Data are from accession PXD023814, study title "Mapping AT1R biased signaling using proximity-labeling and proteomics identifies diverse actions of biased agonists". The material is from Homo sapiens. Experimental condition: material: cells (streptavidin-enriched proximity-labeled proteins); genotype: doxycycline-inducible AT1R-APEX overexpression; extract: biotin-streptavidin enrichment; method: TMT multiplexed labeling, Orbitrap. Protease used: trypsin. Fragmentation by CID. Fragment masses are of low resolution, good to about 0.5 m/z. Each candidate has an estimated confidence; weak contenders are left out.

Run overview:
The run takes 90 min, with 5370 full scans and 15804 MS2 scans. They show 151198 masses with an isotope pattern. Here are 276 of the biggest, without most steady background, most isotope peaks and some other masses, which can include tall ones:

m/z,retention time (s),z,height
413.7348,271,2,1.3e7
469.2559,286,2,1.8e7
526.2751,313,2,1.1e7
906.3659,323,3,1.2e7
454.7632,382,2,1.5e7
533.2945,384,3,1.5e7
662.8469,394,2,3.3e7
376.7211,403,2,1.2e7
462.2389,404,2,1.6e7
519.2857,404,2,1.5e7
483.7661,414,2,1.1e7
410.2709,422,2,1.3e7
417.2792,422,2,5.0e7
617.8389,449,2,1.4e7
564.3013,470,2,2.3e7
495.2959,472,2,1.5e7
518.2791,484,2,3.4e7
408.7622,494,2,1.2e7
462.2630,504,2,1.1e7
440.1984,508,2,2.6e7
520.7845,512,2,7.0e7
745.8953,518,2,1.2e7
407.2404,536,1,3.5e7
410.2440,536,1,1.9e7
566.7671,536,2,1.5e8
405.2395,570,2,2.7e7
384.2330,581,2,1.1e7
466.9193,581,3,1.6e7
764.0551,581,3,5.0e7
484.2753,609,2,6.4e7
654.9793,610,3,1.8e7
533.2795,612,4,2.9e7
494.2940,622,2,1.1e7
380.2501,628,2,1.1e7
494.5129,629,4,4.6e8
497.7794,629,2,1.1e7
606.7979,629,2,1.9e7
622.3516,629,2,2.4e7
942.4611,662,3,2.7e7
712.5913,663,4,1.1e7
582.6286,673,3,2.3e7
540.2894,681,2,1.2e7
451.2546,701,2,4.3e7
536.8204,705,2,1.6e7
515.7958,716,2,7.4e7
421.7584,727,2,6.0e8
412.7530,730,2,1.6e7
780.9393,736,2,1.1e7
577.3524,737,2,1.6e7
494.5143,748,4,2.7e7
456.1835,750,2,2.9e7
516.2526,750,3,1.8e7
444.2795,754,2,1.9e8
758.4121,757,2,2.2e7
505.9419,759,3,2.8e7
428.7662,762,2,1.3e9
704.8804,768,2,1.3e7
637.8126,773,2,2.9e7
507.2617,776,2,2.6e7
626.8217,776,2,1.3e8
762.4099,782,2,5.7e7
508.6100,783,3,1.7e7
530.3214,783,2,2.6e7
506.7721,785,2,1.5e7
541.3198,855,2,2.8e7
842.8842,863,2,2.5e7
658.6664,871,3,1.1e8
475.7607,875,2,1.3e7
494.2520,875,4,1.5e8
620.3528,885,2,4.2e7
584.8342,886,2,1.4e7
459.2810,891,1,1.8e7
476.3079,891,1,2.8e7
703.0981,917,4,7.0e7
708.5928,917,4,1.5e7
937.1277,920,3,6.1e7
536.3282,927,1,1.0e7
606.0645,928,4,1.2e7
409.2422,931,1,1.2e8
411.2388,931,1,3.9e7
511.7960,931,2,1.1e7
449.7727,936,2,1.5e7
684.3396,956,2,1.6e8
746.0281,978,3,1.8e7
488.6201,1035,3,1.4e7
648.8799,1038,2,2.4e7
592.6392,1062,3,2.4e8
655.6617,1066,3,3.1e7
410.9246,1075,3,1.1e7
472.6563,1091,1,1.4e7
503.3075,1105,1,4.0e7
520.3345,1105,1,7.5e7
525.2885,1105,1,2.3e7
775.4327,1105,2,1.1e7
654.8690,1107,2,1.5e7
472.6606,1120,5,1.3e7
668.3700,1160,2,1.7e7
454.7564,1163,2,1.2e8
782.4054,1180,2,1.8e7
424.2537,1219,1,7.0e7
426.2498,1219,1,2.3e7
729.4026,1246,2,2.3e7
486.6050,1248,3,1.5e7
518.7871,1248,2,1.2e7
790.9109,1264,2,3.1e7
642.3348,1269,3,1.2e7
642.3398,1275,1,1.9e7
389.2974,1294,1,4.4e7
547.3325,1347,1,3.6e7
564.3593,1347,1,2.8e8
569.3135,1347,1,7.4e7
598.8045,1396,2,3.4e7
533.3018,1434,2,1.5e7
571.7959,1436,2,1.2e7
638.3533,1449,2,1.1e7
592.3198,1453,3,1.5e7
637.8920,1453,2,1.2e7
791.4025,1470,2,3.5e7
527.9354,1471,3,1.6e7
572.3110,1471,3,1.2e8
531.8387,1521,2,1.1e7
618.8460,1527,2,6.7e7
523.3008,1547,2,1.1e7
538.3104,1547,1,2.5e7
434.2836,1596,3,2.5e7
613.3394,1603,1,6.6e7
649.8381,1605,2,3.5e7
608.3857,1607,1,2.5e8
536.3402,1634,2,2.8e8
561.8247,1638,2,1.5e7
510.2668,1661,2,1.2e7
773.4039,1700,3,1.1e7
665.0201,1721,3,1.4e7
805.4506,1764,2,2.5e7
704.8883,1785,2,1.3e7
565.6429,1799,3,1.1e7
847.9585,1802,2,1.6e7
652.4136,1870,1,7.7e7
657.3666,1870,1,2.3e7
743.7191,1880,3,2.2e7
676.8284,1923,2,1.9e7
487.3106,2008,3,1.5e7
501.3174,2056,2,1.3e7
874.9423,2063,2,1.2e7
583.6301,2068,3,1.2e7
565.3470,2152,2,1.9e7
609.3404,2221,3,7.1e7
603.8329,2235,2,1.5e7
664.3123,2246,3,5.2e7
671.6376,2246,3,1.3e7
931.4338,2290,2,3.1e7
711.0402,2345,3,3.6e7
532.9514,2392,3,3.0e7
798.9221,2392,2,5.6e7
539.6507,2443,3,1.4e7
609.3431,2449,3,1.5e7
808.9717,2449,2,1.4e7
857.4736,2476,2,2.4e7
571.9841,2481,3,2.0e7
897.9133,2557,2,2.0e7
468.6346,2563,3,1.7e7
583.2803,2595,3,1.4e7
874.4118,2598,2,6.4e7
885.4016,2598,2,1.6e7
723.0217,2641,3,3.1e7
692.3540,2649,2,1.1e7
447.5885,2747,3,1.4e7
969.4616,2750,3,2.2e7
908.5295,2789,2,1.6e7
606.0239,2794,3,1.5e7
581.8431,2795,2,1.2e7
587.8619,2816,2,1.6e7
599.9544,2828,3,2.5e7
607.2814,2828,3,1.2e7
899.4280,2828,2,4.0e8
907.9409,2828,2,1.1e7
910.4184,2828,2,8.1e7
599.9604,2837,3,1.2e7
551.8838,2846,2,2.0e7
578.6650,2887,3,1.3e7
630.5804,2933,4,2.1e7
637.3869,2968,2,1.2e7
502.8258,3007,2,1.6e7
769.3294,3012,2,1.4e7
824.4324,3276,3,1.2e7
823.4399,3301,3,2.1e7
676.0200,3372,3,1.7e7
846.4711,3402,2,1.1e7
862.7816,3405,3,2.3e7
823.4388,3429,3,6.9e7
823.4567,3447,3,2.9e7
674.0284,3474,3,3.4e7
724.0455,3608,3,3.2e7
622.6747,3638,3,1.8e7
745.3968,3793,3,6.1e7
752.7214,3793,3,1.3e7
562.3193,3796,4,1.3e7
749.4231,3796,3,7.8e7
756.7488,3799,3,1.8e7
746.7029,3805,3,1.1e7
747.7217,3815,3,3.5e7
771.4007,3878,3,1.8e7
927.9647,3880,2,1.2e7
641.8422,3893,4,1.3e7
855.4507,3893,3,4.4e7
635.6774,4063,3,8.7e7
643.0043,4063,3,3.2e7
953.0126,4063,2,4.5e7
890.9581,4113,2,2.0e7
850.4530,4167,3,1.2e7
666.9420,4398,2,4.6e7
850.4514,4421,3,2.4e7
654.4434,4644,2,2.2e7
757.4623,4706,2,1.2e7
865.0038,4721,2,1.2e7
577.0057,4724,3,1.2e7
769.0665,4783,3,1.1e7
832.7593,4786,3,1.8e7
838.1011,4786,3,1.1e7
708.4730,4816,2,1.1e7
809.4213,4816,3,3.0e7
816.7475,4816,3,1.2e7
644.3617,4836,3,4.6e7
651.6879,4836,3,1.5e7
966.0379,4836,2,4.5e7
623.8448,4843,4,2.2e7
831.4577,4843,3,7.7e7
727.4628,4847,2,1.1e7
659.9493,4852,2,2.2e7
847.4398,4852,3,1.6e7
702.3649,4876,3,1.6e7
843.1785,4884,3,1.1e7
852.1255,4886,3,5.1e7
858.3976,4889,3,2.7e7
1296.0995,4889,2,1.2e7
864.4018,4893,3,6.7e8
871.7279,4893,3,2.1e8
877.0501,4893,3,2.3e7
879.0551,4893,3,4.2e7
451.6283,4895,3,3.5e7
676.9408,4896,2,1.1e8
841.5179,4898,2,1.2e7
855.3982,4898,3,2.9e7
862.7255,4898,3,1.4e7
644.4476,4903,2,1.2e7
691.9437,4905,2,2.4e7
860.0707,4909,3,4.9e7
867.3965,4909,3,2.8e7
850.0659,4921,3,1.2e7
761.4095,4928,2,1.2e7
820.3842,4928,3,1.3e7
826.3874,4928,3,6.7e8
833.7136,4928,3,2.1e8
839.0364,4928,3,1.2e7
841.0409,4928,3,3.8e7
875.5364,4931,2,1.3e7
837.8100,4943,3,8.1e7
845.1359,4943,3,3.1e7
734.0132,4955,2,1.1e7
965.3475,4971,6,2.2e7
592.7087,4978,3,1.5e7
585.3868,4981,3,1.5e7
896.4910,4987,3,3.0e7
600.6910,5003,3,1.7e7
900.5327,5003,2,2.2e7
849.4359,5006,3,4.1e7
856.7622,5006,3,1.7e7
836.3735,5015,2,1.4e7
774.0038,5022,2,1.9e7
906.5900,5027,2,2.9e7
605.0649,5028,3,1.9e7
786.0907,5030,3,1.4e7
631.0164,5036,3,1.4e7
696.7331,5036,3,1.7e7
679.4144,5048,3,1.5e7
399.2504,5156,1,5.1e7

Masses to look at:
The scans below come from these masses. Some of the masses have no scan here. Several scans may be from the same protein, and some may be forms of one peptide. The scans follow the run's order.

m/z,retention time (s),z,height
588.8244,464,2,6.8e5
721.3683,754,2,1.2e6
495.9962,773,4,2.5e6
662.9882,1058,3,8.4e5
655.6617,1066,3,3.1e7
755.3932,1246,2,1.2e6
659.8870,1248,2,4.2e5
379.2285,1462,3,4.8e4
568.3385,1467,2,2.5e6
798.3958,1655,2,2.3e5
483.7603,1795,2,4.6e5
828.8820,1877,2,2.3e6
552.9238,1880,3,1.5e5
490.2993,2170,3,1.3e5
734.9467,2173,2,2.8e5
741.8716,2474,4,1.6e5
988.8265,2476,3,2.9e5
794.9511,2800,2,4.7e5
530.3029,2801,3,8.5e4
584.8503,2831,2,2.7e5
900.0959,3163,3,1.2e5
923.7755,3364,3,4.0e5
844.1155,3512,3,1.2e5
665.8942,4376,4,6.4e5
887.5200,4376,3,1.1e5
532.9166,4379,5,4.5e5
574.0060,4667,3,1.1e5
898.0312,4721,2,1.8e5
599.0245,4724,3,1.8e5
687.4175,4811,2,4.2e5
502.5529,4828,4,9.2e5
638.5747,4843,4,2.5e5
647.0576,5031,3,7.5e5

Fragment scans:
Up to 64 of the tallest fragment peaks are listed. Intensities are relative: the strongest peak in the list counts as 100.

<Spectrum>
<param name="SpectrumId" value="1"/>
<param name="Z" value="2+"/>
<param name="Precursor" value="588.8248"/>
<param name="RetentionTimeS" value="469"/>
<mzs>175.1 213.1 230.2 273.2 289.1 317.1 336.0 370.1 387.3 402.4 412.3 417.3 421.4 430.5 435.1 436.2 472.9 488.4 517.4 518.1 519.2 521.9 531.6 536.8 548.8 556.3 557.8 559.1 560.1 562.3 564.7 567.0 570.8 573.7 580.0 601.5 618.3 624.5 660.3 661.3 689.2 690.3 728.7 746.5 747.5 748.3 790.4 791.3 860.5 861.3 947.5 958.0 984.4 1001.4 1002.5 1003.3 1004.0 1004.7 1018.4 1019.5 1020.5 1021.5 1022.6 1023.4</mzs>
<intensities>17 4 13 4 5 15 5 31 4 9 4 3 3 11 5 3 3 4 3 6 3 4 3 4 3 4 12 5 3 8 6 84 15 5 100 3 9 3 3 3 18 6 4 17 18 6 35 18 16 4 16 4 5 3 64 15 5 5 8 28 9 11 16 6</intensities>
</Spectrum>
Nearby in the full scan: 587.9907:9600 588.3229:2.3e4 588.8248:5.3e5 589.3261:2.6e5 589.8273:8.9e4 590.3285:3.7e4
Peak labels:
m/z 175.1: y1 +R
m/z 387.3: y3 +PD
m/z 559.1: y5 +AT
m/z 660.3: y6 +T
m/z 747.5: y7 +S
m/z 860.5: y8 +I
m/z 317.1: b1 +(+229.16)-S
m/z 517.4: b3 +IS
m/z 618.3: b4 +T
m/z 689.2: b5 +A
m/z 790.4: b6 +T
m/z 1002.5: b8 +PD
m/z 370.1: y3-NH3
m/z 412.3: b2-H2O
m/z 984.4: b8-H2O
m/z 289.1: a1
m/z 402.4: a2
m/z 430.5: b2 or y8++
m/z 580.0: precursor-H2O++
m/z 690.3: b5 isotope
m/z 748.3: y7 isotope
m/z 791.3: b6 isotope
m/z 1003.3: b8 isotope
Possible identities:
1) (+229.16)-SISTATPDR, very strong, 99%
Source protein: Serine/threonine-protein kinase MARK1 (MARK1, Q9P0L2)

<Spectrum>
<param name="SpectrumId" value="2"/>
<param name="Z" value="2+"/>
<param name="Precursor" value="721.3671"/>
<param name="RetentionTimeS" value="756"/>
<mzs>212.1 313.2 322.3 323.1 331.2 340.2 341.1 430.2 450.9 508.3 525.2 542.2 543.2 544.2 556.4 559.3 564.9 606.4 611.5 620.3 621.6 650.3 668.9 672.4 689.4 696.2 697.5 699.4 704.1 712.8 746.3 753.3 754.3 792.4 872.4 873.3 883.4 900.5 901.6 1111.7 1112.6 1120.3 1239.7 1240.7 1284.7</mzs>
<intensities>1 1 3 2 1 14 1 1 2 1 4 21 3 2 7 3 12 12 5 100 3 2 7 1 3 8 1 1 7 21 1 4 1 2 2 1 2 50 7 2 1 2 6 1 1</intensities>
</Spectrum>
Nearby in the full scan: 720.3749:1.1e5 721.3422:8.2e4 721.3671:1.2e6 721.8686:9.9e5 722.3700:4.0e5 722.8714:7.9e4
Peak labels:
m/z 542.2: y5
m/z 689.4: y6 +F
m/z 883.4: y8 +HG
m/z 559.3: b3 +(+229.16)-TVE
m/z 696.2: b4 +H
m/z 753.3: b5 +G
m/z 900.5: b6 +F
m/z 450.9: b6++
m/z 1239.7: b9 +PNQ
m/z 620.3: b9++
m/z 668.9: b10++ +P
m/z 525.2: y5-NH3
m/z 872.4: a6
m/z 543.2: y5 isotope
m/z 754.3: b5 isotope
m/z 901.6: b6 isotope
m/z 1240.7: b9 isotope
Possible identities:
1) (+229.16)-TVEHGFPNQPS, very strong, 99%
Source protein: Lethal(2) giant larvae protein homolog 1 (LLGL1, Q15334)

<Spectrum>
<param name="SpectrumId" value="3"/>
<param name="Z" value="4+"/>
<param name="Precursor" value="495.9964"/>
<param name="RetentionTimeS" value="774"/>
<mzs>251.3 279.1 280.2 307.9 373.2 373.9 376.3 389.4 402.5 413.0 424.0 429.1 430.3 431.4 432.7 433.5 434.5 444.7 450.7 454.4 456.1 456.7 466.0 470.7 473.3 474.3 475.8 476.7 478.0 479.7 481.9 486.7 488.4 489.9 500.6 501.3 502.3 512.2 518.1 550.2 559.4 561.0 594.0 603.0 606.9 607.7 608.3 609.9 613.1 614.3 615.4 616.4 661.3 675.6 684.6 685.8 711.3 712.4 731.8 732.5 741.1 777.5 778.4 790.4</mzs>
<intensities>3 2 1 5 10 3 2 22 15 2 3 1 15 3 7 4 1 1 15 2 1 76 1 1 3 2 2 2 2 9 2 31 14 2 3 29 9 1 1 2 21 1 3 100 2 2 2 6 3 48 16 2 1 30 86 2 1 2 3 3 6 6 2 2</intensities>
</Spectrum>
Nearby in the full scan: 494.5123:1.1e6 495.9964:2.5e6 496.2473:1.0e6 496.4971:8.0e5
Peak labels:
m/z 559.4: y9++
m/z 603.0: y10++ +S
m/z 684.6: y11++ +Y
m/z 456.7: y11+++
m/z 741.1: y12++ +I
m/z 430.3: b2 +(+229.16)-TV
m/z 501.3: b3 +A
m/z 614.3: b4 +I
m/z 777.5: b5 +Y
m/z 389.4: b5++
m/z 450.7: y11-H2O+++
m/z 473.3: a3
m/z 373.2: y6++ or y9+++
m/z 402.5: y10+++ or a2
m/z 488.4: b7-H2O++ or y12-H2O+++
m/z 431.4: b2 isotope
m/z 502.3: b3 isotope
m/z 615.4: b4 isotope
m/z 778.4: b5 isotope
Possible identities:
1) (+229.16)-TVAIYSEQDTGQM(+15.99)HR, strong, 90%
Source protein: Pyruvate carboxylase, mitochondrial (PC, P11498)

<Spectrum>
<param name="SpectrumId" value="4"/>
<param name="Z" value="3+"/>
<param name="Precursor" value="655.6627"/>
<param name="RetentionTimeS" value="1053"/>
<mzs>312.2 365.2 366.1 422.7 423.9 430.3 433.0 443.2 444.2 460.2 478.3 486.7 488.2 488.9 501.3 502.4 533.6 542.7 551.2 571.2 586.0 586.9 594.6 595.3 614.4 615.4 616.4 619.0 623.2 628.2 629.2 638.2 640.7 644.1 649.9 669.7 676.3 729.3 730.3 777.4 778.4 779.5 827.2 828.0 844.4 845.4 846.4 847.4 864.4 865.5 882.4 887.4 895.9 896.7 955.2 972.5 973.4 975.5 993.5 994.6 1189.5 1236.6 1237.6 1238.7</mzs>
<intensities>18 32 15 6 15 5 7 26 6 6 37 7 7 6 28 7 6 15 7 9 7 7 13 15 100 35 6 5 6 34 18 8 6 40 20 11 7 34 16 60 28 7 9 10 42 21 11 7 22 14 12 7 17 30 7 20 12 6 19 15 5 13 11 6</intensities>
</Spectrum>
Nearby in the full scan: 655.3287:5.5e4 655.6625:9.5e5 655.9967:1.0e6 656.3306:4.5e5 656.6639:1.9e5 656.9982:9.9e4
Compared with scan 3, the neutral mass is about 15.99 Da lighter. The peaks in common include scan 3's b2, b3, b4 and b5. Shifted by that mass, divided by the ion's charge: scan 3's y9++ to 551.2, y10++ to 594.6, y11++ to 676.3.
Peak labels:
m/z 312.2: y2 +HR
m/z 443.2: y3 +M
m/z 571.2: y4 +Q
m/z 628.2: y5 +G
m/z 729.3: y6 +T
m/z 365.2: y6++
m/z 844.4: y7 +D
m/z 422.7: y7++
m/z 972.5: y8 +Q
m/z 486.7: y8++
m/z 551.2: y9++ +E
m/z 594.6: y10++ +S
m/z 676.3: y11++ +Y
m/z 430.3: b2 +(+229.16)-TV
m/z 501.3: b3 +A
m/z 614.4: b4 +I
m/z 777.4: b5 +Y
m/z 864.4: b6 +S
m/z 993.5: b7 +E
m/z 1236.6: b9 +QD
m/z 619.0: b9++
m/z 669.7: b10++ +T
m/z 895.9: b14++
m/z 975.5: b7-H2O
m/z 542.7: y9-NH3++ or y9-H2O++
m/z 649.9: precursor-H2O+++
m/z 444.2: y3 isotope
m/z 502.4: b3 isotope
m/z 615.4: b4 isotope
m/z 629.2: y5 isotope
m/z 730.3: y6 isotope
m/z 778.4: b5 isotope
m/z 845.4: y7 isotope
m/z 865.5: b6 isotope
m/z 973.4: y8 isotope
m/z 994.6: b7 isotope
m/z 1237.6: b9 isotope
Possible identities:
1) (+229.16)-TVAIYSEQDTGQMHR, very strong, 99%
Source protein: Pyruvate carboxylase, mitochondrial (PC, P11498)

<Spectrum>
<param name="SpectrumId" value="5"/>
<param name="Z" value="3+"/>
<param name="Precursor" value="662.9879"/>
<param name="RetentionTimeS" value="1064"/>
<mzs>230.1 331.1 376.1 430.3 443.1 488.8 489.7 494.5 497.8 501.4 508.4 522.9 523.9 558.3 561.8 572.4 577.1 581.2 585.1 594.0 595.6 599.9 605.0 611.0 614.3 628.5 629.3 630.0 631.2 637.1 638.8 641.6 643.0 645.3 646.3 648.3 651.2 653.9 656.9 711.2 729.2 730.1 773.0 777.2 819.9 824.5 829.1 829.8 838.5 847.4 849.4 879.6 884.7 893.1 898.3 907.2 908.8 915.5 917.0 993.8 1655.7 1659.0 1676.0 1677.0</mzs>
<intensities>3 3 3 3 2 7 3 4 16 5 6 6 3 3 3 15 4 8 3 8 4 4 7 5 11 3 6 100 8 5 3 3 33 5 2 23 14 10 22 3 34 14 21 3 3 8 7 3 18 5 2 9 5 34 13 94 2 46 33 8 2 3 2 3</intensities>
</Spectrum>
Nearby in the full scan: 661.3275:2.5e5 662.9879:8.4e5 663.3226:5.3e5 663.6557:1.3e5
Peak labels: none
Possible identities: no confident match

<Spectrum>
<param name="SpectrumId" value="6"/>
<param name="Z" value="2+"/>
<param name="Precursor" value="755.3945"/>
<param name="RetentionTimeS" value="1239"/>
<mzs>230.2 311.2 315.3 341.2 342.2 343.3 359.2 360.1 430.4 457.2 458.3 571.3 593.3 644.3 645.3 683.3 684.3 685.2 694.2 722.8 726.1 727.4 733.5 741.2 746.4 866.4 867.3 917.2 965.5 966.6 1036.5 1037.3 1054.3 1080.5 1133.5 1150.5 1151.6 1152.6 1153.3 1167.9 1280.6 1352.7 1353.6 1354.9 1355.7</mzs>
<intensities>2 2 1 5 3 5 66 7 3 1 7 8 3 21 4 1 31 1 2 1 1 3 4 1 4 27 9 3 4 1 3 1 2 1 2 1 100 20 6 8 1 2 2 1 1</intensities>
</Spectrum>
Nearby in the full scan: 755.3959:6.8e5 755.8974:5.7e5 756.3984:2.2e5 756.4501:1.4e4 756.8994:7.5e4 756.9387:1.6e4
Peak labels:
m/z 359.2: y3 +PSR
m/z 644.3: y6 +VAD
m/z 1167.9: y11
m/z 343.3: b1 +(+229.16)-I
m/z 430.4: b2 +S
m/z 593.3: b3 +Y
m/z 694.2: b4 +T
m/z 866.4: b6 +GD
m/z 965.5: b7 +V
m/z 1036.5: b8 +A
m/z 1151.6: b9 +D
m/z 341.2: y3-H2O
m/z 733.5: b5-H2O
m/z 746.4: precursor-H2O++
m/z 360.1: y3 isotope
m/z 645.3: y6 isotope
m/z 867.3: b6 isotope
m/z 966.6: b7 isotope
m/z 1152.6: b9 isotope
Possible identities:
1) (+229.16)-ISYTGDVADPSR, very strong, 99%
Source protein: Pyruvate carboxylase, mitochondrial (PC, P11498)

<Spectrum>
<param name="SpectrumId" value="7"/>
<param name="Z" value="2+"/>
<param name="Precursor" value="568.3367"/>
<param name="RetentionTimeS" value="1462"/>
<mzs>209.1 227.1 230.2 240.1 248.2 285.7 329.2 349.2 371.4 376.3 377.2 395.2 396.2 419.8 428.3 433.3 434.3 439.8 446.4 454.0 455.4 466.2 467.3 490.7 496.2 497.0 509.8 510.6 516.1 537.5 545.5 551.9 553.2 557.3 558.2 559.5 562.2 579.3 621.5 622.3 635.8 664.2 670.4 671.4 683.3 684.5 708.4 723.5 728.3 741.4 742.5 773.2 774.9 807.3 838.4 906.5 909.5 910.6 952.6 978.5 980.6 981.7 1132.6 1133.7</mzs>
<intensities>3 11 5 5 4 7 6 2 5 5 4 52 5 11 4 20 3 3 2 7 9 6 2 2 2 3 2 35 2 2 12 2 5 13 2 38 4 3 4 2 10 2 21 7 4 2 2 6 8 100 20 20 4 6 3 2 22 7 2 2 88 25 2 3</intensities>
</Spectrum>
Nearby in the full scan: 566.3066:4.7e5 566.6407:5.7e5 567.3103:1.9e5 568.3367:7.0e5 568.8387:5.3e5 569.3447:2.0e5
Peak labels:
m/z 227.1: y2 +AH
m/z 395.2: y4 +PA
m/z 466.2: y5 +A
m/z 579.3: y6 +I
m/z 708.4: y7 +E
m/z 807.3: y8 +V
m/z 329.2: b1 +(+229.16)-V
m/z 428.3: b2 +V
m/z 557.3: b3 +E
m/z 670.4: b4 +I
m/z 741.4: b5 +A
m/z 838.4: b6 +P
m/z 909.5: b7 +A
m/z 980.6: b8 +A
m/z 209.1: y2-H2O
m/z 723.5: b5-H2O
m/z 952.6: a8
m/z 559.5: precursor-H2O++
m/z 396.2: y4 isotope
m/z 467.3: y5 isotope
m/z 558.2: b3 isotope
m/z 671.4: b4 isotope
m/z 742.5: b5 isotope
m/z 910.6: b7 isotope
m/z 981.7: b8 isotope
Possible identities:
1) (+229.16)-VVEIAPAAH, very strong, 99%
Source protein: Pyruvate carboxylase, mitochondrial (PC, P11498)

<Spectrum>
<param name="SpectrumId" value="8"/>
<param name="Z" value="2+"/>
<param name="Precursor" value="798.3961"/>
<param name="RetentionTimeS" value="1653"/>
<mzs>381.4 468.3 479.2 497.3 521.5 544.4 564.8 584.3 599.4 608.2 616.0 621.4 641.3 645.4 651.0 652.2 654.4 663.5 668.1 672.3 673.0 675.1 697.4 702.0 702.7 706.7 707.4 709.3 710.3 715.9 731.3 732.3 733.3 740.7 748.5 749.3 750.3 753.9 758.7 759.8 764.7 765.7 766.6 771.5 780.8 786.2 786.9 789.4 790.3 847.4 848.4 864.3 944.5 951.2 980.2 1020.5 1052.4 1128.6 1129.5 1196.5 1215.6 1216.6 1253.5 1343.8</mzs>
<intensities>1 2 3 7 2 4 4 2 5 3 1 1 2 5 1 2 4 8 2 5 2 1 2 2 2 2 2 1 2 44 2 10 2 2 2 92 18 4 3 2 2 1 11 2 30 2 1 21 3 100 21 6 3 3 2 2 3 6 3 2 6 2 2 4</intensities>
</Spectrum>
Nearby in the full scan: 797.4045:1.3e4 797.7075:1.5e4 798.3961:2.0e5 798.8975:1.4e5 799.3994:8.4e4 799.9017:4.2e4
Peak labels:
m/z 749.3: y7
m/z 864.3: y8 +D
m/z 1052.4: y10 +TS
m/z 544.4: b4
m/z 645.4: b5 +T
m/z 732.3: b6 +S
m/z 847.4: b7 +D
m/z 944.5: b8 +P
m/z 1128.6: b10 +PS
m/z 1215.6: b11 +S
m/z 1343.8: b12 +Q
m/z 731.3: y7-H2O
m/z 789.4: precursor-H2O++
m/z 733.3: b6 isotope
m/z 750.3: y7 isotope
m/z 848.4: b7 isotope
m/z 1129.5: b10 isotope
m/z 1216.6: b11 isotope
Possible identities:
1) (+229.16)-LGGSTSDPPSSQSF, very strong, 99%
Source protein: Beta-1-syntrophin (SNTB1, Q13884)

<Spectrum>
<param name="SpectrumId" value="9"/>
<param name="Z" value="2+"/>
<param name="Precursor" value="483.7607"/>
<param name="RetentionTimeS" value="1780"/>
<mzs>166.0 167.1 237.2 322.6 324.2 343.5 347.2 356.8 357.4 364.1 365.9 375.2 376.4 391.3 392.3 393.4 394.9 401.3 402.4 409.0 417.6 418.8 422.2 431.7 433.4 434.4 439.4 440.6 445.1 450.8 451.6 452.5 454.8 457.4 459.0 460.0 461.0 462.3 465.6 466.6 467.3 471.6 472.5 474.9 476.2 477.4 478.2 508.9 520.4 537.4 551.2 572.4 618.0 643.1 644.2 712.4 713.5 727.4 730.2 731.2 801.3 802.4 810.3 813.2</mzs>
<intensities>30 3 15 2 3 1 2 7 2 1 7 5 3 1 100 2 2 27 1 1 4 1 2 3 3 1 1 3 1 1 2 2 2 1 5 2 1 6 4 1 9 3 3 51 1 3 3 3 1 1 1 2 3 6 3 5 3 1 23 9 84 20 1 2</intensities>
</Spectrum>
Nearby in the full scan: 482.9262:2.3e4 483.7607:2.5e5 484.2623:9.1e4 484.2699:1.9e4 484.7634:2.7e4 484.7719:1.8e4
Peak labels:
m/z 166.0: y1 +F
m/z 237.2: y2 +A
m/z 324.2: y3 +S
m/z 572.4: b3 +(+229.16)-LDN
m/z 643.1: b4 +A
m/z 730.2: b5 +S
m/z 801.3: b6 +A
m/z 712.4: b5-H2O
m/z 474.9: precursor-H2O++
m/z 713.5: b5-H2O isotope
m/z 731.2: b5 isotope
m/z 802.4: b6 isotope
Possible identities:
1) (+229.16)-LDNASAF, very strong, 99%
Source protein: Pyruvate carboxylase, mitochondrial (PC, P11498) (or a close relative)

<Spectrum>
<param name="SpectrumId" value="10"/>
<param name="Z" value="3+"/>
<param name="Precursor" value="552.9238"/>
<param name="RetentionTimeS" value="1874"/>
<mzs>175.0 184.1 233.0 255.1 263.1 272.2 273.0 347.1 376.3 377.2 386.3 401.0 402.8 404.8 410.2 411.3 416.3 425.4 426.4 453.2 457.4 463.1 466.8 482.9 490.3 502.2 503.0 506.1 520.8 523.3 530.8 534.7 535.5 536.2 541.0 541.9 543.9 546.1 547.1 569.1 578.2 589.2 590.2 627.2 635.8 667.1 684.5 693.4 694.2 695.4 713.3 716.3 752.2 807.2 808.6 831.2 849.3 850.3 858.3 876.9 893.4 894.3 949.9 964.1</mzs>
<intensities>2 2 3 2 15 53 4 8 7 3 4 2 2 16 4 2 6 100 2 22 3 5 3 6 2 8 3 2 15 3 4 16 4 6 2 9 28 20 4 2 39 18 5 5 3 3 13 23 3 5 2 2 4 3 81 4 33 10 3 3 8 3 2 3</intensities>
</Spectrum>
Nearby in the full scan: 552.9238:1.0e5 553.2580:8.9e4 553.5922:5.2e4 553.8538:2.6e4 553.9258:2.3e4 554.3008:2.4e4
Peak labels:
m/z 175.0: y1 +R
m/z 272.2: y2 +P
m/z 502.2: y4 +DD
m/z 589.2: y5 +S
m/z 752.2: y6 +Y
m/z 849.3: y7 +P
m/z 425.4: y7++
m/z 482.9: y8++ +D
m/z 386.3: b2 +(+229.16)-VG
m/z 546.1: b3 +C(+57.02)
m/z 347.1: b4++ +F
m/z 808.6: b5 +D
m/z 404.8: b5++
m/z 453.2: b6++ +P
m/z 534.7: b7++ +Y
m/z 578.2: b8++ +S
m/z 684.5: b10-H2O++
m/z 693.4: b4 or b10++
m/z 547.1: b3 isotope
m/z 590.2: y5 isotope
m/z 850.3: y7 isotope
Possible identities:
1) (+229.16)-VGC(+57.02)FDPYSDDPR, very strong, 99%
Source protein: Lethal(2) giant larvae protein homolog 1 (LLGL1, Q15334)

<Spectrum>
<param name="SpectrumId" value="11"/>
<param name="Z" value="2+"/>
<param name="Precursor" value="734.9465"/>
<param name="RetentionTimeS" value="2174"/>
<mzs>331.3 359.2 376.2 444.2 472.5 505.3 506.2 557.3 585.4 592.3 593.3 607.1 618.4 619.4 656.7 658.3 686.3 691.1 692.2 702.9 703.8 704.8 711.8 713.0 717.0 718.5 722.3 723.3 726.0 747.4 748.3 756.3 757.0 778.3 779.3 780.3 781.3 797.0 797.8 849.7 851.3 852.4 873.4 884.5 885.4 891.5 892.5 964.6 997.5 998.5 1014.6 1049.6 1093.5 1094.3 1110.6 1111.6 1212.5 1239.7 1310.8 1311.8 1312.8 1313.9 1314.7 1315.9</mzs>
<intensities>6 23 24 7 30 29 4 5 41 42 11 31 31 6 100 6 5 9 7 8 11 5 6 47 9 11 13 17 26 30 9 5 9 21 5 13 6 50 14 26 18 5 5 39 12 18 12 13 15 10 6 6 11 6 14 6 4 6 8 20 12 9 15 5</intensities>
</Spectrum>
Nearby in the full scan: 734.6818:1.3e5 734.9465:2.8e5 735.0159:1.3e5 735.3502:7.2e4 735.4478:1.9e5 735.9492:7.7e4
Peak labels:
m/z 376.2: y1 +K(+229.16)
m/z 505.3: y2 +E
m/z 618.4: y3 +L
m/z 747.4: y4 +E
m/z 884.5: y5 +H
m/z 997.5: y6 +I
m/z 1110.6: y7 +I
m/z 359.2: b1 +(+229.16)-E
m/z 585.4: b3 +II
m/z 722.3: b4 +H
m/z 851.3: b5 +E
m/z 964.6: b6 +L
m/z 1093.5: b7 +E
m/z 444.2: a2
m/z 557.3: a3
m/z 726.0: precursor-H2O++
m/z 506.2: y2 isotope
m/z 619.4: y3 isotope
m/z 748.3: y4 isotope
m/z 852.4: b5 isotope
m/z 885.4: y5 isotope
m/z 998.5: y6 isotope
m/z 1094.3: b7 isotope
m/z 1111.6: y7 isotope
Possible identities:
1) (+229.16)-EIIHELEK(+229.16), very strong, 99%
Source protein: BAR/IMD domain-containing adapter protein 2-like 1 (BAIAP2L1, Q9UHR4)

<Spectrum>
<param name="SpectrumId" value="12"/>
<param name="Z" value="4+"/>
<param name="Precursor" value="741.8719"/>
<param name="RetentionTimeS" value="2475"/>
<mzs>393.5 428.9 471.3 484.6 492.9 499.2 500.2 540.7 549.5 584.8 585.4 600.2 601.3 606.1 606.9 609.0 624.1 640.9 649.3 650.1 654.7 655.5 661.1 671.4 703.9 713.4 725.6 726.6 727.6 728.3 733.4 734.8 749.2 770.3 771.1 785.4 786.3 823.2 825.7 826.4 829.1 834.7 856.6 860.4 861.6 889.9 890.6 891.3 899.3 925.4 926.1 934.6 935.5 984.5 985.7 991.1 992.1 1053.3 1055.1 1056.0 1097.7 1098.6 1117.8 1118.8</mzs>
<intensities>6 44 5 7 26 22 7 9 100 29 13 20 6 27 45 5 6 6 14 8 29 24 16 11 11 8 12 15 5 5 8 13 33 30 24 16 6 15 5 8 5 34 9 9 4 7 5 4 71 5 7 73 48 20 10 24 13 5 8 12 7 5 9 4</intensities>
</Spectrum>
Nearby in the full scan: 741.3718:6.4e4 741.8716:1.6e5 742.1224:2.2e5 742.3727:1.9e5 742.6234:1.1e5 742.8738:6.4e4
Peak labels:
m/z 499.2: y4
m/z 860.4: y7 +EMT
m/z 734.8: y12++
m/z 770.3: y13++ +A
m/z 834.7: y14++ +Q
m/z 899.3: y15++ +E
m/z 934.6: y16++ +A
m/z 991.1: y17++ +L
m/z 661.1: y17+++
m/z 1055.1: y18++ +Q
m/z 703.9: y18+++
m/z 471.3: b2 +(+229.16)-LQ
m/z 671.4: b4 +EA
m/z 785.4: b5 +N
m/z 856.6: b6 +A
m/z 428.9: b6++
m/z 984.5: b7 +Q
m/z 1097.7: b8 +L
m/z 549.5: b8++
m/z 749.2: b12++
m/z 829.1: b13++ +C(+57.02)
m/z 1053.3: b17++
m/z 1117.8: b18++ +E
m/z 889.9: y15-H2O++
m/z 600.2: y5 or b3
m/z 713.4: b11++ or y6-H2O
m/z 500.2: y4 isotope
m/z 786.3: b5 isotope
m/z 861.6: y7 isotope
m/z 985.7: b7 isotope
m/z 1098.6: b8 isotope
Possible identities:
1) (+229.16)-LQEANAQLAEQAC(+57.02)PHDVEMTPVQR, very strong, 99%
Source protein: Lethal(2) giant larvae protein homolog 1 (LLGL1, Q15334)

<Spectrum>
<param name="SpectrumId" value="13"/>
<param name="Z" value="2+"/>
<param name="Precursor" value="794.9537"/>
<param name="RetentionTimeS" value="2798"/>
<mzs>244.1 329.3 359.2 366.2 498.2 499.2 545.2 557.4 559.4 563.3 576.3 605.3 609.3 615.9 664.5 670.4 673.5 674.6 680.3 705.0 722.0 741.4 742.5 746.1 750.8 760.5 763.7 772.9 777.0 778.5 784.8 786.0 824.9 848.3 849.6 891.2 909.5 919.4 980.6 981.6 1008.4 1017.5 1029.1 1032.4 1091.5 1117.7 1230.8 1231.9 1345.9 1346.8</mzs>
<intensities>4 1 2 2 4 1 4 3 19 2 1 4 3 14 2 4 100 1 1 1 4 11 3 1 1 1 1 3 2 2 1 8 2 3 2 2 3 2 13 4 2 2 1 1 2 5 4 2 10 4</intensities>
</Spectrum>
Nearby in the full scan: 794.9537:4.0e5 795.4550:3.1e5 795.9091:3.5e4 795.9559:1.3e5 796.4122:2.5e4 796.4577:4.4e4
Against scan 7, the neutral mass is about 453.23 Da heavier. The peaks in common include scan 7's b1, b3, b4, b5, b7 and b8. Moved by the same mass: scan 7's y4 to 848.3 (y8 here), y5 to 919.4 (y9 here).
Peak labels:
m/z 244.1: y2 +PQ
m/z 609.3: y5 +HLD
m/z 848.3: y8 +PAA
m/z 919.4: y9 +A
m/z 329.3: b1 +(+229.16)-V
m/z 557.4: b3 +VE
m/z 670.4: b4 +I
m/z 741.4: b5 +A
m/z 909.5: b7 +PA
m/z 980.6: b8 +A
m/z 1117.7: b9 +H
m/z 559.4: b9++
m/z 1230.8: b10 +L
m/z 615.9: b10++
m/z 1345.9: b11 +D
m/z 673.5: b11++
m/z 722.0: b12++ +P
m/z 786.0: precursor-H2O++
m/z 742.5: b5 isotope
m/z 981.6: b8 isotope
m/z 1231.9: b10 isotope
m/z 1346.8: b11 isotope
Possible identities:
1) (+229.16)-VVEIAPAAHLDPQ, very strong, 99%
Source protein: Pyruvate carboxylase, mitochondrial (PC, P11498)

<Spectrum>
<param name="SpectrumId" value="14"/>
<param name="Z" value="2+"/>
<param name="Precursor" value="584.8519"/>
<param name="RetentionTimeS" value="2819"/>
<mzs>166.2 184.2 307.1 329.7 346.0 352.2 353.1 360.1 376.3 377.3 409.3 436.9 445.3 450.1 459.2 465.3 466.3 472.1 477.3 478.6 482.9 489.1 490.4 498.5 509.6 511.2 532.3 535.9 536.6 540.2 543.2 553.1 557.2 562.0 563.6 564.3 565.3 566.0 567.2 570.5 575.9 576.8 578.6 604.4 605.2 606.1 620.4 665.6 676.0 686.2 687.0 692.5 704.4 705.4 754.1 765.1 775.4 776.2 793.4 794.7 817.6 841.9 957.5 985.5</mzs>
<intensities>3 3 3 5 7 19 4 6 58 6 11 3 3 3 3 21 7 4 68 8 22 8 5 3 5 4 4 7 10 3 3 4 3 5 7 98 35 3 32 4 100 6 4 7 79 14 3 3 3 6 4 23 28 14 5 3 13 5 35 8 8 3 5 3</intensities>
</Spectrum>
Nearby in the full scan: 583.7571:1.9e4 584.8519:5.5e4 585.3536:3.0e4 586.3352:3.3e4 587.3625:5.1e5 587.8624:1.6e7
Peak labels:
m/z 376.3: y1 +K(+229.16)
m/z 477.3: y2 +T
m/z 605.2: y3 +Q
m/z 704.4: y4 +V
m/z 817.6: y5 +L
m/z 409.3: y5++
m/z 482.9: y6++ +F
m/z 352.2: b3 +GFF
m/z 465.3: b4 +L
m/z 564.3: b5 +V
m/z 692.5: b6 +Q
m/z 793.4: b7 +T
m/z 775.4: b7-H2O
m/z 575.9: precursor-H2O++
m/z 353.1: b3 isotope
m/z 377.3: y1 isotope
m/z 466.3: b4 isotope
m/z 565.3: b5 isotope
m/z 606.1: y3 isotope
m/z 705.4: y4 isotope
m/z 776.2: b7-H2O isotope
Possible identities:
1) GFFLVQTK(+229.16), very strong, 99%
Source protein: Protein XRP2 (RP2, O75695)

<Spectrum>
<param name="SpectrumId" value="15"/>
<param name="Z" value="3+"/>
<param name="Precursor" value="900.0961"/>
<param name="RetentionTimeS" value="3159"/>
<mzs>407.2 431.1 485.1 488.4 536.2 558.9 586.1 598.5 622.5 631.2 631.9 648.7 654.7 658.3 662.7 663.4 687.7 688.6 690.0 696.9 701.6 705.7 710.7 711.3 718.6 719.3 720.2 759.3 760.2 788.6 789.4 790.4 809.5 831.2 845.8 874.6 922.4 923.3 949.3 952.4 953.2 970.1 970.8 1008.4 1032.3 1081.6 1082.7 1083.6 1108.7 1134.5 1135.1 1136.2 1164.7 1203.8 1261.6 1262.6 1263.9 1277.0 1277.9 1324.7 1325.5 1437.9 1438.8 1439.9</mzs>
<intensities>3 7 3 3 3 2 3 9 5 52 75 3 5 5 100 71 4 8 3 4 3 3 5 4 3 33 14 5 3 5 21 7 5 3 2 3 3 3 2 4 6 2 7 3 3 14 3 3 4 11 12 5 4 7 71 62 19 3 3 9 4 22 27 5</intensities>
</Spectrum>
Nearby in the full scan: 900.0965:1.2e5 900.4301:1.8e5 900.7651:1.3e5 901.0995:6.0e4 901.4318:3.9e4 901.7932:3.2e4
Peak labels:
m/z 658.3: y5
m/z 922.4: y7 +YT
m/z 1164.7: y10 +GGQ
m/z 1261.6: y11 +P
m/z 631.2: y11++
m/z 809.5: y14++ +NEI
m/z 488.4: b3 +(+229.16)-SGN
m/z 789.4: b6 +SDV
m/z 952.4: b7 +Y
m/z 1081.6: b8 +E
m/z 598.5: b9++ +N
m/z 1324.7: b10 +E
m/z 1437.9: b11 +I
m/z 719.3: b11++
m/z 1134.5: b19++
m/z 790.4: b6 isotope
m/z 1082.7: b8 isotope
m/z 1262.6: y11 isotope
m/z 1325.5: b10 isotope
Possible identities:
1) (+229.16)-SGNSDVYENEIPGGQYTNLHFQ, very strong, 99%
Source protein: Pyruvate carboxylase, mitochondrial (PC, P11498)

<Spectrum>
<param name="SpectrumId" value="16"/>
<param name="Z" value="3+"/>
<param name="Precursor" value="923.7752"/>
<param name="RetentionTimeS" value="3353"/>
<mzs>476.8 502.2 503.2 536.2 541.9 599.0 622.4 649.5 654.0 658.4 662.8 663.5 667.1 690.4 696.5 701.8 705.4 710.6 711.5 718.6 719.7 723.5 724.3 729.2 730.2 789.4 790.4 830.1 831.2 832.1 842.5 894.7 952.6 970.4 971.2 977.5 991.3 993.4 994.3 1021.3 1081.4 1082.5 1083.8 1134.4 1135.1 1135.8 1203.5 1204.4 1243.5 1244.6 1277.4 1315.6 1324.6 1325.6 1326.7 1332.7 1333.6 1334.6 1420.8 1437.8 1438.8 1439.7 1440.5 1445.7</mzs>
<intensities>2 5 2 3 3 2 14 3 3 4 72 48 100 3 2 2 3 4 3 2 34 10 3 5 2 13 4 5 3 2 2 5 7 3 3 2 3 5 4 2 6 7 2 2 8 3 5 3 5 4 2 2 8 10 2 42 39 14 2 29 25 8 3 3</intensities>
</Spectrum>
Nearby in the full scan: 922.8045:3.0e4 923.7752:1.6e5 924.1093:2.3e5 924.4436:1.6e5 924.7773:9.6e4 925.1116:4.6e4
Compared with scan 15, the neutral mass is about 71.04 Da heavier. Recurring here: that scan's b6, b7, b8, b10, b11 and b11++. Moved by the same mass, divided by the ion's charge: that scan's y7 to 993.4 (y8 here), y11 to 1332.7 (y12 here), y11++ to 667.1 (y12++ here).
Peak labels:
m/z 502.2: y4
m/z 993.4: y8
m/z 1332.7: y12
m/z 667.1: y12++
m/z 1445.7: y13 +I
m/z 723.5: y13++
m/z 991.3: y17++
m/z 690.4: b5
m/z 789.4: b6 +V
m/z 952.6: b7 +Y
m/z 1081.4: b8 +E
m/z 1324.6: b10 +NE
m/z 662.8: b10++
m/z 1437.8: b11 +I
m/z 719.7: b11++
m/z 970.4: b16++
m/z 503.2: y4 isotope
m/z 790.4: b6 isotope
m/z 1333.6: y12 isotope
m/z 1438.8: b11 isotope
Possible identities:
1) (+229.16)-SGNSDVYENEIPGGQYTNLHFQA, very strong, 99%
Source protein: Pyruvate carboxylase, mitochondrial (PC, P11498)

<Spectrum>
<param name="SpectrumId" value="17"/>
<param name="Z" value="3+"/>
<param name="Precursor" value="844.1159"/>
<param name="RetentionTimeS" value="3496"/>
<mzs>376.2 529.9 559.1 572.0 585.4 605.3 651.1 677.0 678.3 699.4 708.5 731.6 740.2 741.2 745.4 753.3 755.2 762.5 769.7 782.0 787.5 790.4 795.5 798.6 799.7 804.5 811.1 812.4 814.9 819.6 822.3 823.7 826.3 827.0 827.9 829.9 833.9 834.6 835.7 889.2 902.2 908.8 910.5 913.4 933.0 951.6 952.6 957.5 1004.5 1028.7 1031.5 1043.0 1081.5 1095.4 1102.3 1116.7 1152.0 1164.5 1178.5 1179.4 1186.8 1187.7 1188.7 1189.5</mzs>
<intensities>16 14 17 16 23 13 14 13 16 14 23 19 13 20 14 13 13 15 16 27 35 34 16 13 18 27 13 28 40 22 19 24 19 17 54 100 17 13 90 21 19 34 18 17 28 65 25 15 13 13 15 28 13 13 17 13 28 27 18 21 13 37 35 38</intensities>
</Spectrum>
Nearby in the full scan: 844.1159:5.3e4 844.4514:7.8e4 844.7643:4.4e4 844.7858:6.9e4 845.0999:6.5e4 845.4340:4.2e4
Peak labels:
m/z 753.3: y7
m/z 951.6: y9 +PT
m/z 787.5: y15++
m/z 908.8: y17++ +NE
m/z 585.4: b3 +(+229.16)-LLE
m/z 957.5: b6 +ENE
m/z 741.2: b11++
m/z 790.4: b12++ +V
m/z 829.9: b13-H2O++
m/z 952.6: y9 isotope
Possible identities:
1) (+229.16)-LLEENETEAVTVPTPSPTPVR, carrying a sodium ion in place of a proton (+21.982 Da) at an undetermined site, weak, 40%
Source protein: BAR/IMD domain-containing adapter protein 2-like 1 (BAIAP2L1, Q9UHR4), if the peptide is right

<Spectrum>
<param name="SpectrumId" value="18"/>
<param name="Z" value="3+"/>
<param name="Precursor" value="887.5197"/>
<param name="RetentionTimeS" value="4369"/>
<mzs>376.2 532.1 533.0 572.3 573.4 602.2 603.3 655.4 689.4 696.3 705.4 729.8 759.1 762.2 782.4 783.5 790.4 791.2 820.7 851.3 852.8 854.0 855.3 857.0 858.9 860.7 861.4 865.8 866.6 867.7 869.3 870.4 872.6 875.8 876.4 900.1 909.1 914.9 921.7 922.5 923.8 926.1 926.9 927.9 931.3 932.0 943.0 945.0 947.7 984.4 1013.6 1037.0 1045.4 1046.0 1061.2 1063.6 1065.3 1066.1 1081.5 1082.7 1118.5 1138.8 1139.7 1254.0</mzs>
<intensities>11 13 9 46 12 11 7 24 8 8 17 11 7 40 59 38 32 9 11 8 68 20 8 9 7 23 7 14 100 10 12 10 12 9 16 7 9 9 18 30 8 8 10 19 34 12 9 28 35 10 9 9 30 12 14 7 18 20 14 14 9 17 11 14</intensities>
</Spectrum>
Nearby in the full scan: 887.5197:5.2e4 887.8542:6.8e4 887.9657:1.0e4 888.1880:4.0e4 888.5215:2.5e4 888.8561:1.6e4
Peak labels:
m/z 376.2: y1 +K(+229.16)
m/z 572.3: y3 +PV
m/z 782.4: y5 +PI
m/z 984.4: y7 +TT
m/z 1081.5: y8 +P
m/z 1138.8: y9 +G
m/z 869.3: b5
m/z 655.4: b9++
m/z 762.2: b11++ +VN
m/z 790.4: b12++ +G
m/z 1045.4: b17++
m/z 858.9: y14-H2O++
m/z 851.3: b5-H2O
m/z 573.4: y3 isotope
m/z 783.5: y5 isotope
m/z 1139.7: y9 isotope
Possible identities:
1) (+229.16)-LLHYLGHVM(+15.99)VNGPTTPIPVK(+229.16), very strong, 99%
Source protein: Pyruvate carboxylase, mitochondrial (PC, P11498)

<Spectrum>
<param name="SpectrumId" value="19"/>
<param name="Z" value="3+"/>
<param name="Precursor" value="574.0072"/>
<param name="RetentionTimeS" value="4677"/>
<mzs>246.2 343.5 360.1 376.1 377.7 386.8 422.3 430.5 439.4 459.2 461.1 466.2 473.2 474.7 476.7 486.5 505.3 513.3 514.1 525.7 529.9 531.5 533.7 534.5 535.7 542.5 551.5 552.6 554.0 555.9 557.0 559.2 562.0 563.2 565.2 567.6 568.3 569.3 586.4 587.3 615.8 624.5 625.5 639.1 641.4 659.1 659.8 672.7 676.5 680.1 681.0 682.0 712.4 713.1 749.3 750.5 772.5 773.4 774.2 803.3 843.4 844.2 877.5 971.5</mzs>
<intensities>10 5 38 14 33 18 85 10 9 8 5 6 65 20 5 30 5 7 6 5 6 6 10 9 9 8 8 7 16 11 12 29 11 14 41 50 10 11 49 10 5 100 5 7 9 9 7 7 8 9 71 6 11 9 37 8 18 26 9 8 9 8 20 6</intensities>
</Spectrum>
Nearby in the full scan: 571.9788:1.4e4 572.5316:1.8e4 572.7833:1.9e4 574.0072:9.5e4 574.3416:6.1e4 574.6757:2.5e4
Peak labels:
m/z 246.2: y2 +AR
m/z 360.1: y3 +N
m/z 473.2: y4 +I
m/z 586.4: y5 +L
m/z 749.3: y6 +Y
m/z 877.5: y7 +Q
m/z 439.4: y7++
m/z 474.7: y8++ +A
m/z 531.5: y9++ +L
m/z 459.2: b3 +(+229.16)-AAS
m/z 772.5: b6 +ISL
m/z 386.8: b6++
m/z 843.4: b7 +A
m/z 422.3: b7++
m/z 971.5: b8 +Q
m/z 486.5: b8++
m/z 624.5: b10++ +YL
m/z 681.0: b11++ +I
m/z 773.4: b13++ +NA
m/z 569.3: y5-NH3
m/z 641.4: b5-H2O
m/z 587.3: y5 isotope
m/z 750.5: y6 isotope
Possible identities:
1) (+229.16)-AASISLAQYLINAR, very strong, 99%
Source protein: Poly(rC)-binding protein 1 (PCBP1, Q15365)

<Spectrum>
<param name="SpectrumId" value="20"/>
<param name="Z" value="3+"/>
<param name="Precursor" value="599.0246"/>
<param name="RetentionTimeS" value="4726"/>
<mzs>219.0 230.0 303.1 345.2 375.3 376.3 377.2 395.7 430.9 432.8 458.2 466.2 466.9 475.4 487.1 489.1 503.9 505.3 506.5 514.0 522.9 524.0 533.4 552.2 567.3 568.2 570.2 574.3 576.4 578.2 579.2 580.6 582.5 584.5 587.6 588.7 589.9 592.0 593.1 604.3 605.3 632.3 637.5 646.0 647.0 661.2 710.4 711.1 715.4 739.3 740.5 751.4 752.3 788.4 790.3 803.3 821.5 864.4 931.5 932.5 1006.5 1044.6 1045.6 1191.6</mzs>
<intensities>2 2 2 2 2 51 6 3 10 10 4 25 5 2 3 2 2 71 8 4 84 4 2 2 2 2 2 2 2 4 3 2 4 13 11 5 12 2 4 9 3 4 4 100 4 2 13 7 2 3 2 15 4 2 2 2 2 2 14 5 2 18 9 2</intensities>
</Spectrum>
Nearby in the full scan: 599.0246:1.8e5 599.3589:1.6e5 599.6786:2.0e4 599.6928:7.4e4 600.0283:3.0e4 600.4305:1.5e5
Peak labels:
m/z 376.3: y1 +K(+229.16)
m/z 505.3: y2 +E
m/z 604.3: y3 +V
m/z 751.4: y4 +F
m/z 864.4: y5 +L
m/z 432.8: y5++
m/z 582.5: y9++
m/z 632.3: b4
m/z 430.9: b7++ +GNG
m/z 931.5: b8 +A
m/z 466.2: b8++
m/z 1044.6: b9 +L
m/z 522.9: b9++
m/z 646.0: b11++ +FV
m/z 710.4: b12++ +E
m/z 587.6: b10-H2O++
m/z 377.2: y1 isotope
m/z 506.5: y2 isotope
m/z 605.3: y3 isotope
m/z 752.3: y4 isotope
m/z 932.5: b8 isotope
m/z 1045.6: b9 isotope
Possible identities:
1) (+229.16)-LAAFGNGALFVEK(+229.16), very strong, 99%
Source protein: Pyruvate carboxylase, mitochondrial (PC, P11498)

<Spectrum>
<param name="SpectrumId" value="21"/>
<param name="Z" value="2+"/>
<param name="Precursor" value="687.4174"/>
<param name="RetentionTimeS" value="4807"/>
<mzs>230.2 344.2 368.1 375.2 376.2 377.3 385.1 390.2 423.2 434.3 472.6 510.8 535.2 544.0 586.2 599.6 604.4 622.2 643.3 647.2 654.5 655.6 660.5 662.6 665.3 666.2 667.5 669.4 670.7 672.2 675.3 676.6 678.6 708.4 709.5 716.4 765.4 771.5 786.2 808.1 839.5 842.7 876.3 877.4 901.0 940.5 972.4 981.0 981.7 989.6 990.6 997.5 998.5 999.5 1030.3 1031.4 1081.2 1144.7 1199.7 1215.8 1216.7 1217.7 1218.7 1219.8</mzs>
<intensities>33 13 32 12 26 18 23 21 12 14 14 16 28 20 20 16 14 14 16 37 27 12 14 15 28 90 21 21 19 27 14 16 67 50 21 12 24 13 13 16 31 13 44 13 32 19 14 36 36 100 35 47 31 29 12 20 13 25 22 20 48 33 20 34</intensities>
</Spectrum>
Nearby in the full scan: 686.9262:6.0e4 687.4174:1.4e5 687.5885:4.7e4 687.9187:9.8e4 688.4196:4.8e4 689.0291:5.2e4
Peak labels:
m/z 385.1: y3 +PIR
m/z 708.4: y6 +PLL
m/z 839.5: y7 +M
m/z 940.5: y8 +T
m/z 997.5: y9 +G
m/z 434.3: b2 +(+229.16)-FG
m/z 535.2: b3 +T
m/z 666.2: b4 +M
m/z 876.3: b6 +PL
m/z 989.6: b7 +L
m/z 1199.7: b9 +PI
m/z 368.1: y3-NH3
m/z 678.6: precursor-H2O++
m/z 709.5: y6 isotope
m/z 877.4: b6 isotope
m/z 990.6: b7 isotope
m/z 998.5: y9 isotope
Possible identities:
1) (+229.16)-FGTMPLLPIR, very strong, 99%
Source protein: Arf-GAP with Rho-GAP domain, ANK repeat and PH domain-containing protein 3 (ARAP3, Q8WWN8)

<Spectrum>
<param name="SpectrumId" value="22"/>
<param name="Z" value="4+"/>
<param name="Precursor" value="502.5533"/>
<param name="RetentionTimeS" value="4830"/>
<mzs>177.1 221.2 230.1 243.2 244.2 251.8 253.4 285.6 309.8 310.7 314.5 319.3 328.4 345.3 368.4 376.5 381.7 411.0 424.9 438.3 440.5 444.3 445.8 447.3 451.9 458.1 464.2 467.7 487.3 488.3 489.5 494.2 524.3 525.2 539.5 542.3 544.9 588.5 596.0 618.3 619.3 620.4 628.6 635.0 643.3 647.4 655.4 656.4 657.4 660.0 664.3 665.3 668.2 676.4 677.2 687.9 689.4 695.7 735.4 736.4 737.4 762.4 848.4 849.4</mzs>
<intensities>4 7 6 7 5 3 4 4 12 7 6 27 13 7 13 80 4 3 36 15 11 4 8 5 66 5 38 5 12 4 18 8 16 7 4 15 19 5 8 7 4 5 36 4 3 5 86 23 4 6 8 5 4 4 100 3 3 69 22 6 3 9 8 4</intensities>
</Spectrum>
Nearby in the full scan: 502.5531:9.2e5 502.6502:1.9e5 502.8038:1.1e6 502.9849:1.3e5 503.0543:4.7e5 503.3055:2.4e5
Peak labels:
m/z 376.5: y1 +K(+229.16)
m/z 618.3: y3 +LE
m/z 309.8: y3++
m/z 689.4: y4 +A
m/z 628.6: y9++
m/z 677.2: y10++ +P
m/z 542.3: b4
m/z 655.4: b5 +L
m/z 328.4: b5++
m/z 695.7: b12++
m/z 487.3: y2-H2O
m/z 524.3: b4-H2O
m/z 525.2: b4-H2O isotope
m/z 619.3: y3 isotope
m/z 656.4: b5 isotope
Possible identities:
1) (+229.16)-PGASLPPLDLQALEK(+229.16), very strong, 99%
Source protein: Pyruvate carboxylase, mitochondrial (PC, P11498)

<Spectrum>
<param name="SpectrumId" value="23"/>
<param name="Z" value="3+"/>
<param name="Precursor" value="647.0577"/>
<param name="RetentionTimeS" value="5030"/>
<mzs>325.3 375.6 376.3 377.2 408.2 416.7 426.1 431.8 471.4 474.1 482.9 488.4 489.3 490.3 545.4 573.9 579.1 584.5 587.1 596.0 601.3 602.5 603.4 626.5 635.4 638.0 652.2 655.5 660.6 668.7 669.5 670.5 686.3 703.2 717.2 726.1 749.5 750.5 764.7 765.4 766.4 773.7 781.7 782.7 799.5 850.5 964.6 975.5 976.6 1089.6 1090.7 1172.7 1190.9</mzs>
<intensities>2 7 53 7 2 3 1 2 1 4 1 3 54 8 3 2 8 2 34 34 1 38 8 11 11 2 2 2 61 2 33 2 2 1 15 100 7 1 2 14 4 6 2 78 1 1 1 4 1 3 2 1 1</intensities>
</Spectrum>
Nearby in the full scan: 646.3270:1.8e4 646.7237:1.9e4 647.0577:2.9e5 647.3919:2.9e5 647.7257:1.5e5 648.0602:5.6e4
Peak labels:
m/z 376.3: y1 +K(+229.16)
m/z 489.3: y2 +L
m/z 602.5: y3 +L
m/z 749.5: y4 +F
m/z 964.6: y6 +NT
m/z 765.4: b4
m/z 975.5: b6 +PL
m/z 488.4: b6++
m/z 1089.6: b7 +N
m/z 545.4: b7++
m/z 596.0: b8++ +T
m/z 669.5: b9++ +F
m/z 782.7: b11++ +LL
m/z 584.5: y3-H2O
m/z 635.4: y9-H2O++
m/z 660.6: b9-H2O++
m/z 717.2: y10-H2O++ or b10-H2O++
m/z 726.1: y10++ or b10++
m/z 377.2: y1 isotope
m/z 490.3: y2 isotope
m/z 603.4: y3 isotope
m/z 750.5: y4 isotope
m/z 766.4: b4 isotope
m/z 976.6: b6 isotope
m/z 1090.7: b7 isotope
Possible identities:
1) (+229.16)-VC(+57.02)YLPLNTFLLK(+229.16), very strong, 99%
Source protein: FERM, ARHGEF and pleckstrin domain-containing protein 2 (FARP2, O94887)

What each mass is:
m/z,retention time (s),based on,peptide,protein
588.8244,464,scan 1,(+229.16)-SISTATPDR,MARK1
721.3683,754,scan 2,(+229.16)-TVEHGFPNQPS,LLGL1
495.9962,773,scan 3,(+229.16)-TVAIYSEQDTGQM(+15.99)HR,PC
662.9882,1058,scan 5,unknown,-
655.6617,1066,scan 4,(+229.16)-TVAIYSEQDTGQMHR,PC
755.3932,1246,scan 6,(+229.16)-ISYTGDVADPSR,PC
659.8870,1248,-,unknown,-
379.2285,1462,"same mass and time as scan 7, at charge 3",(+229.16)-VVEIAPAAH,PC
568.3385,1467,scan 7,(+229.16)-VVEIAPAAH,PC
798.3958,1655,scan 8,(+229.16)-LGGSTSDPPSSQSF,SNTB1
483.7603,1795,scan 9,(+229.16)-LDNASAF,PC (or a close relative)
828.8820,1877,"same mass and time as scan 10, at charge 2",(+229.16)-VGC(+57.02)FDPYSDDPR,LLGL1
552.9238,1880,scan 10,(+229.16)-VGC(+57.02)FDPYSDDPR,LLGL1
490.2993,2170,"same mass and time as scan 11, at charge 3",(+229.16)-EIIHELEK(+229.16),BAIAP2L1
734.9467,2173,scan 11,(+229.16)-EIIHELEK(+229.16),BAIAP2L1
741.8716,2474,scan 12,(+229.16)-LQEANAQLAEQAC(+57.02)PHDVEMTPVQR,LLGL1
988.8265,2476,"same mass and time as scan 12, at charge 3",(+229.16)-LQEANAQLAEQAC(+57.02)PHDVEMTPVQR,LLGL1
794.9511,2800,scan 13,(+229.16)-VVEIAPAAHLDPQ,PC
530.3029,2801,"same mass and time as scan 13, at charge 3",(+229.16)-VVEIAPAAHLDPQ,PC
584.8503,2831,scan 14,GFFLVQTK(+229.16),RP2
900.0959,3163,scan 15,(+229.16)-SGNSDVYENEIPGGQYTNLHFQ,PC
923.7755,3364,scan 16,(+229.16)-SGNSDVYENEIPGGQYTNLHFQA,PC
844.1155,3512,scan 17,(+229.16)-LLEENETEAVTVPTPSPTPVR with a sodium ion in place of a proton (+21.982 Da); the site is not settled (only a guess),"BAIAP2L1, if the peptide is right"
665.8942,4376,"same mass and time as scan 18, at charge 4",(+229.16)-LLHYLGHVM(+15.99)VNGPTTPIPVK(+229.16),PC
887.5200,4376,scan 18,(+229.16)-LLHYLGHVM(+15.99)VNGPTTPIPVK(+229.16),PC
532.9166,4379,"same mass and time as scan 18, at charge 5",(+229.16)-LLHYLGHVM(+15.99)VNGPTTPIPVK(+229.16),PC
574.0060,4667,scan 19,(+229.16)-AASISLAQYLINAR,PCBP1
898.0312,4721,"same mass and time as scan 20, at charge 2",(+229.16)-LAAFGNGALFVEK(+229.16),PC
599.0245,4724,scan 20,(+229.16)-LAAFGNGALFVEK(+229.16),PC
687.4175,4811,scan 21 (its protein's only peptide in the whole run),(+229.16)-FGTMPLLPIR,ARAP3 (rests on one peptide)
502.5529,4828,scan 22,(+229.16)-PGASLPPLDLQALEK(+229.16),PC
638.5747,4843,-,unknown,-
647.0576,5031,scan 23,(+229.16)-VC(+57.02)YLPLNTFLLK(+229.16),FARP2

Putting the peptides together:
- Scans 2, 10 and 12: 3 peptides of Lethal(2) giant larvae protein homolog 1 (LLGL1, Q15334). These scans cover residues 28-38, 503-514 and 685-708 of its 1064 residues.
- Scans 3, 4, 6, 7, 9, 13, 15, 16, 18, 20 and 22: 10 peptides of Pyruvate carboxylase, mitochondrial (PC, P11498). These scans cover residues 63-77, 225-237, 274-286, 407-413, 500-519, 704-715, 856-878 and 978-992 of its 1178 residues. 1 of the peptides could also come from a close relative.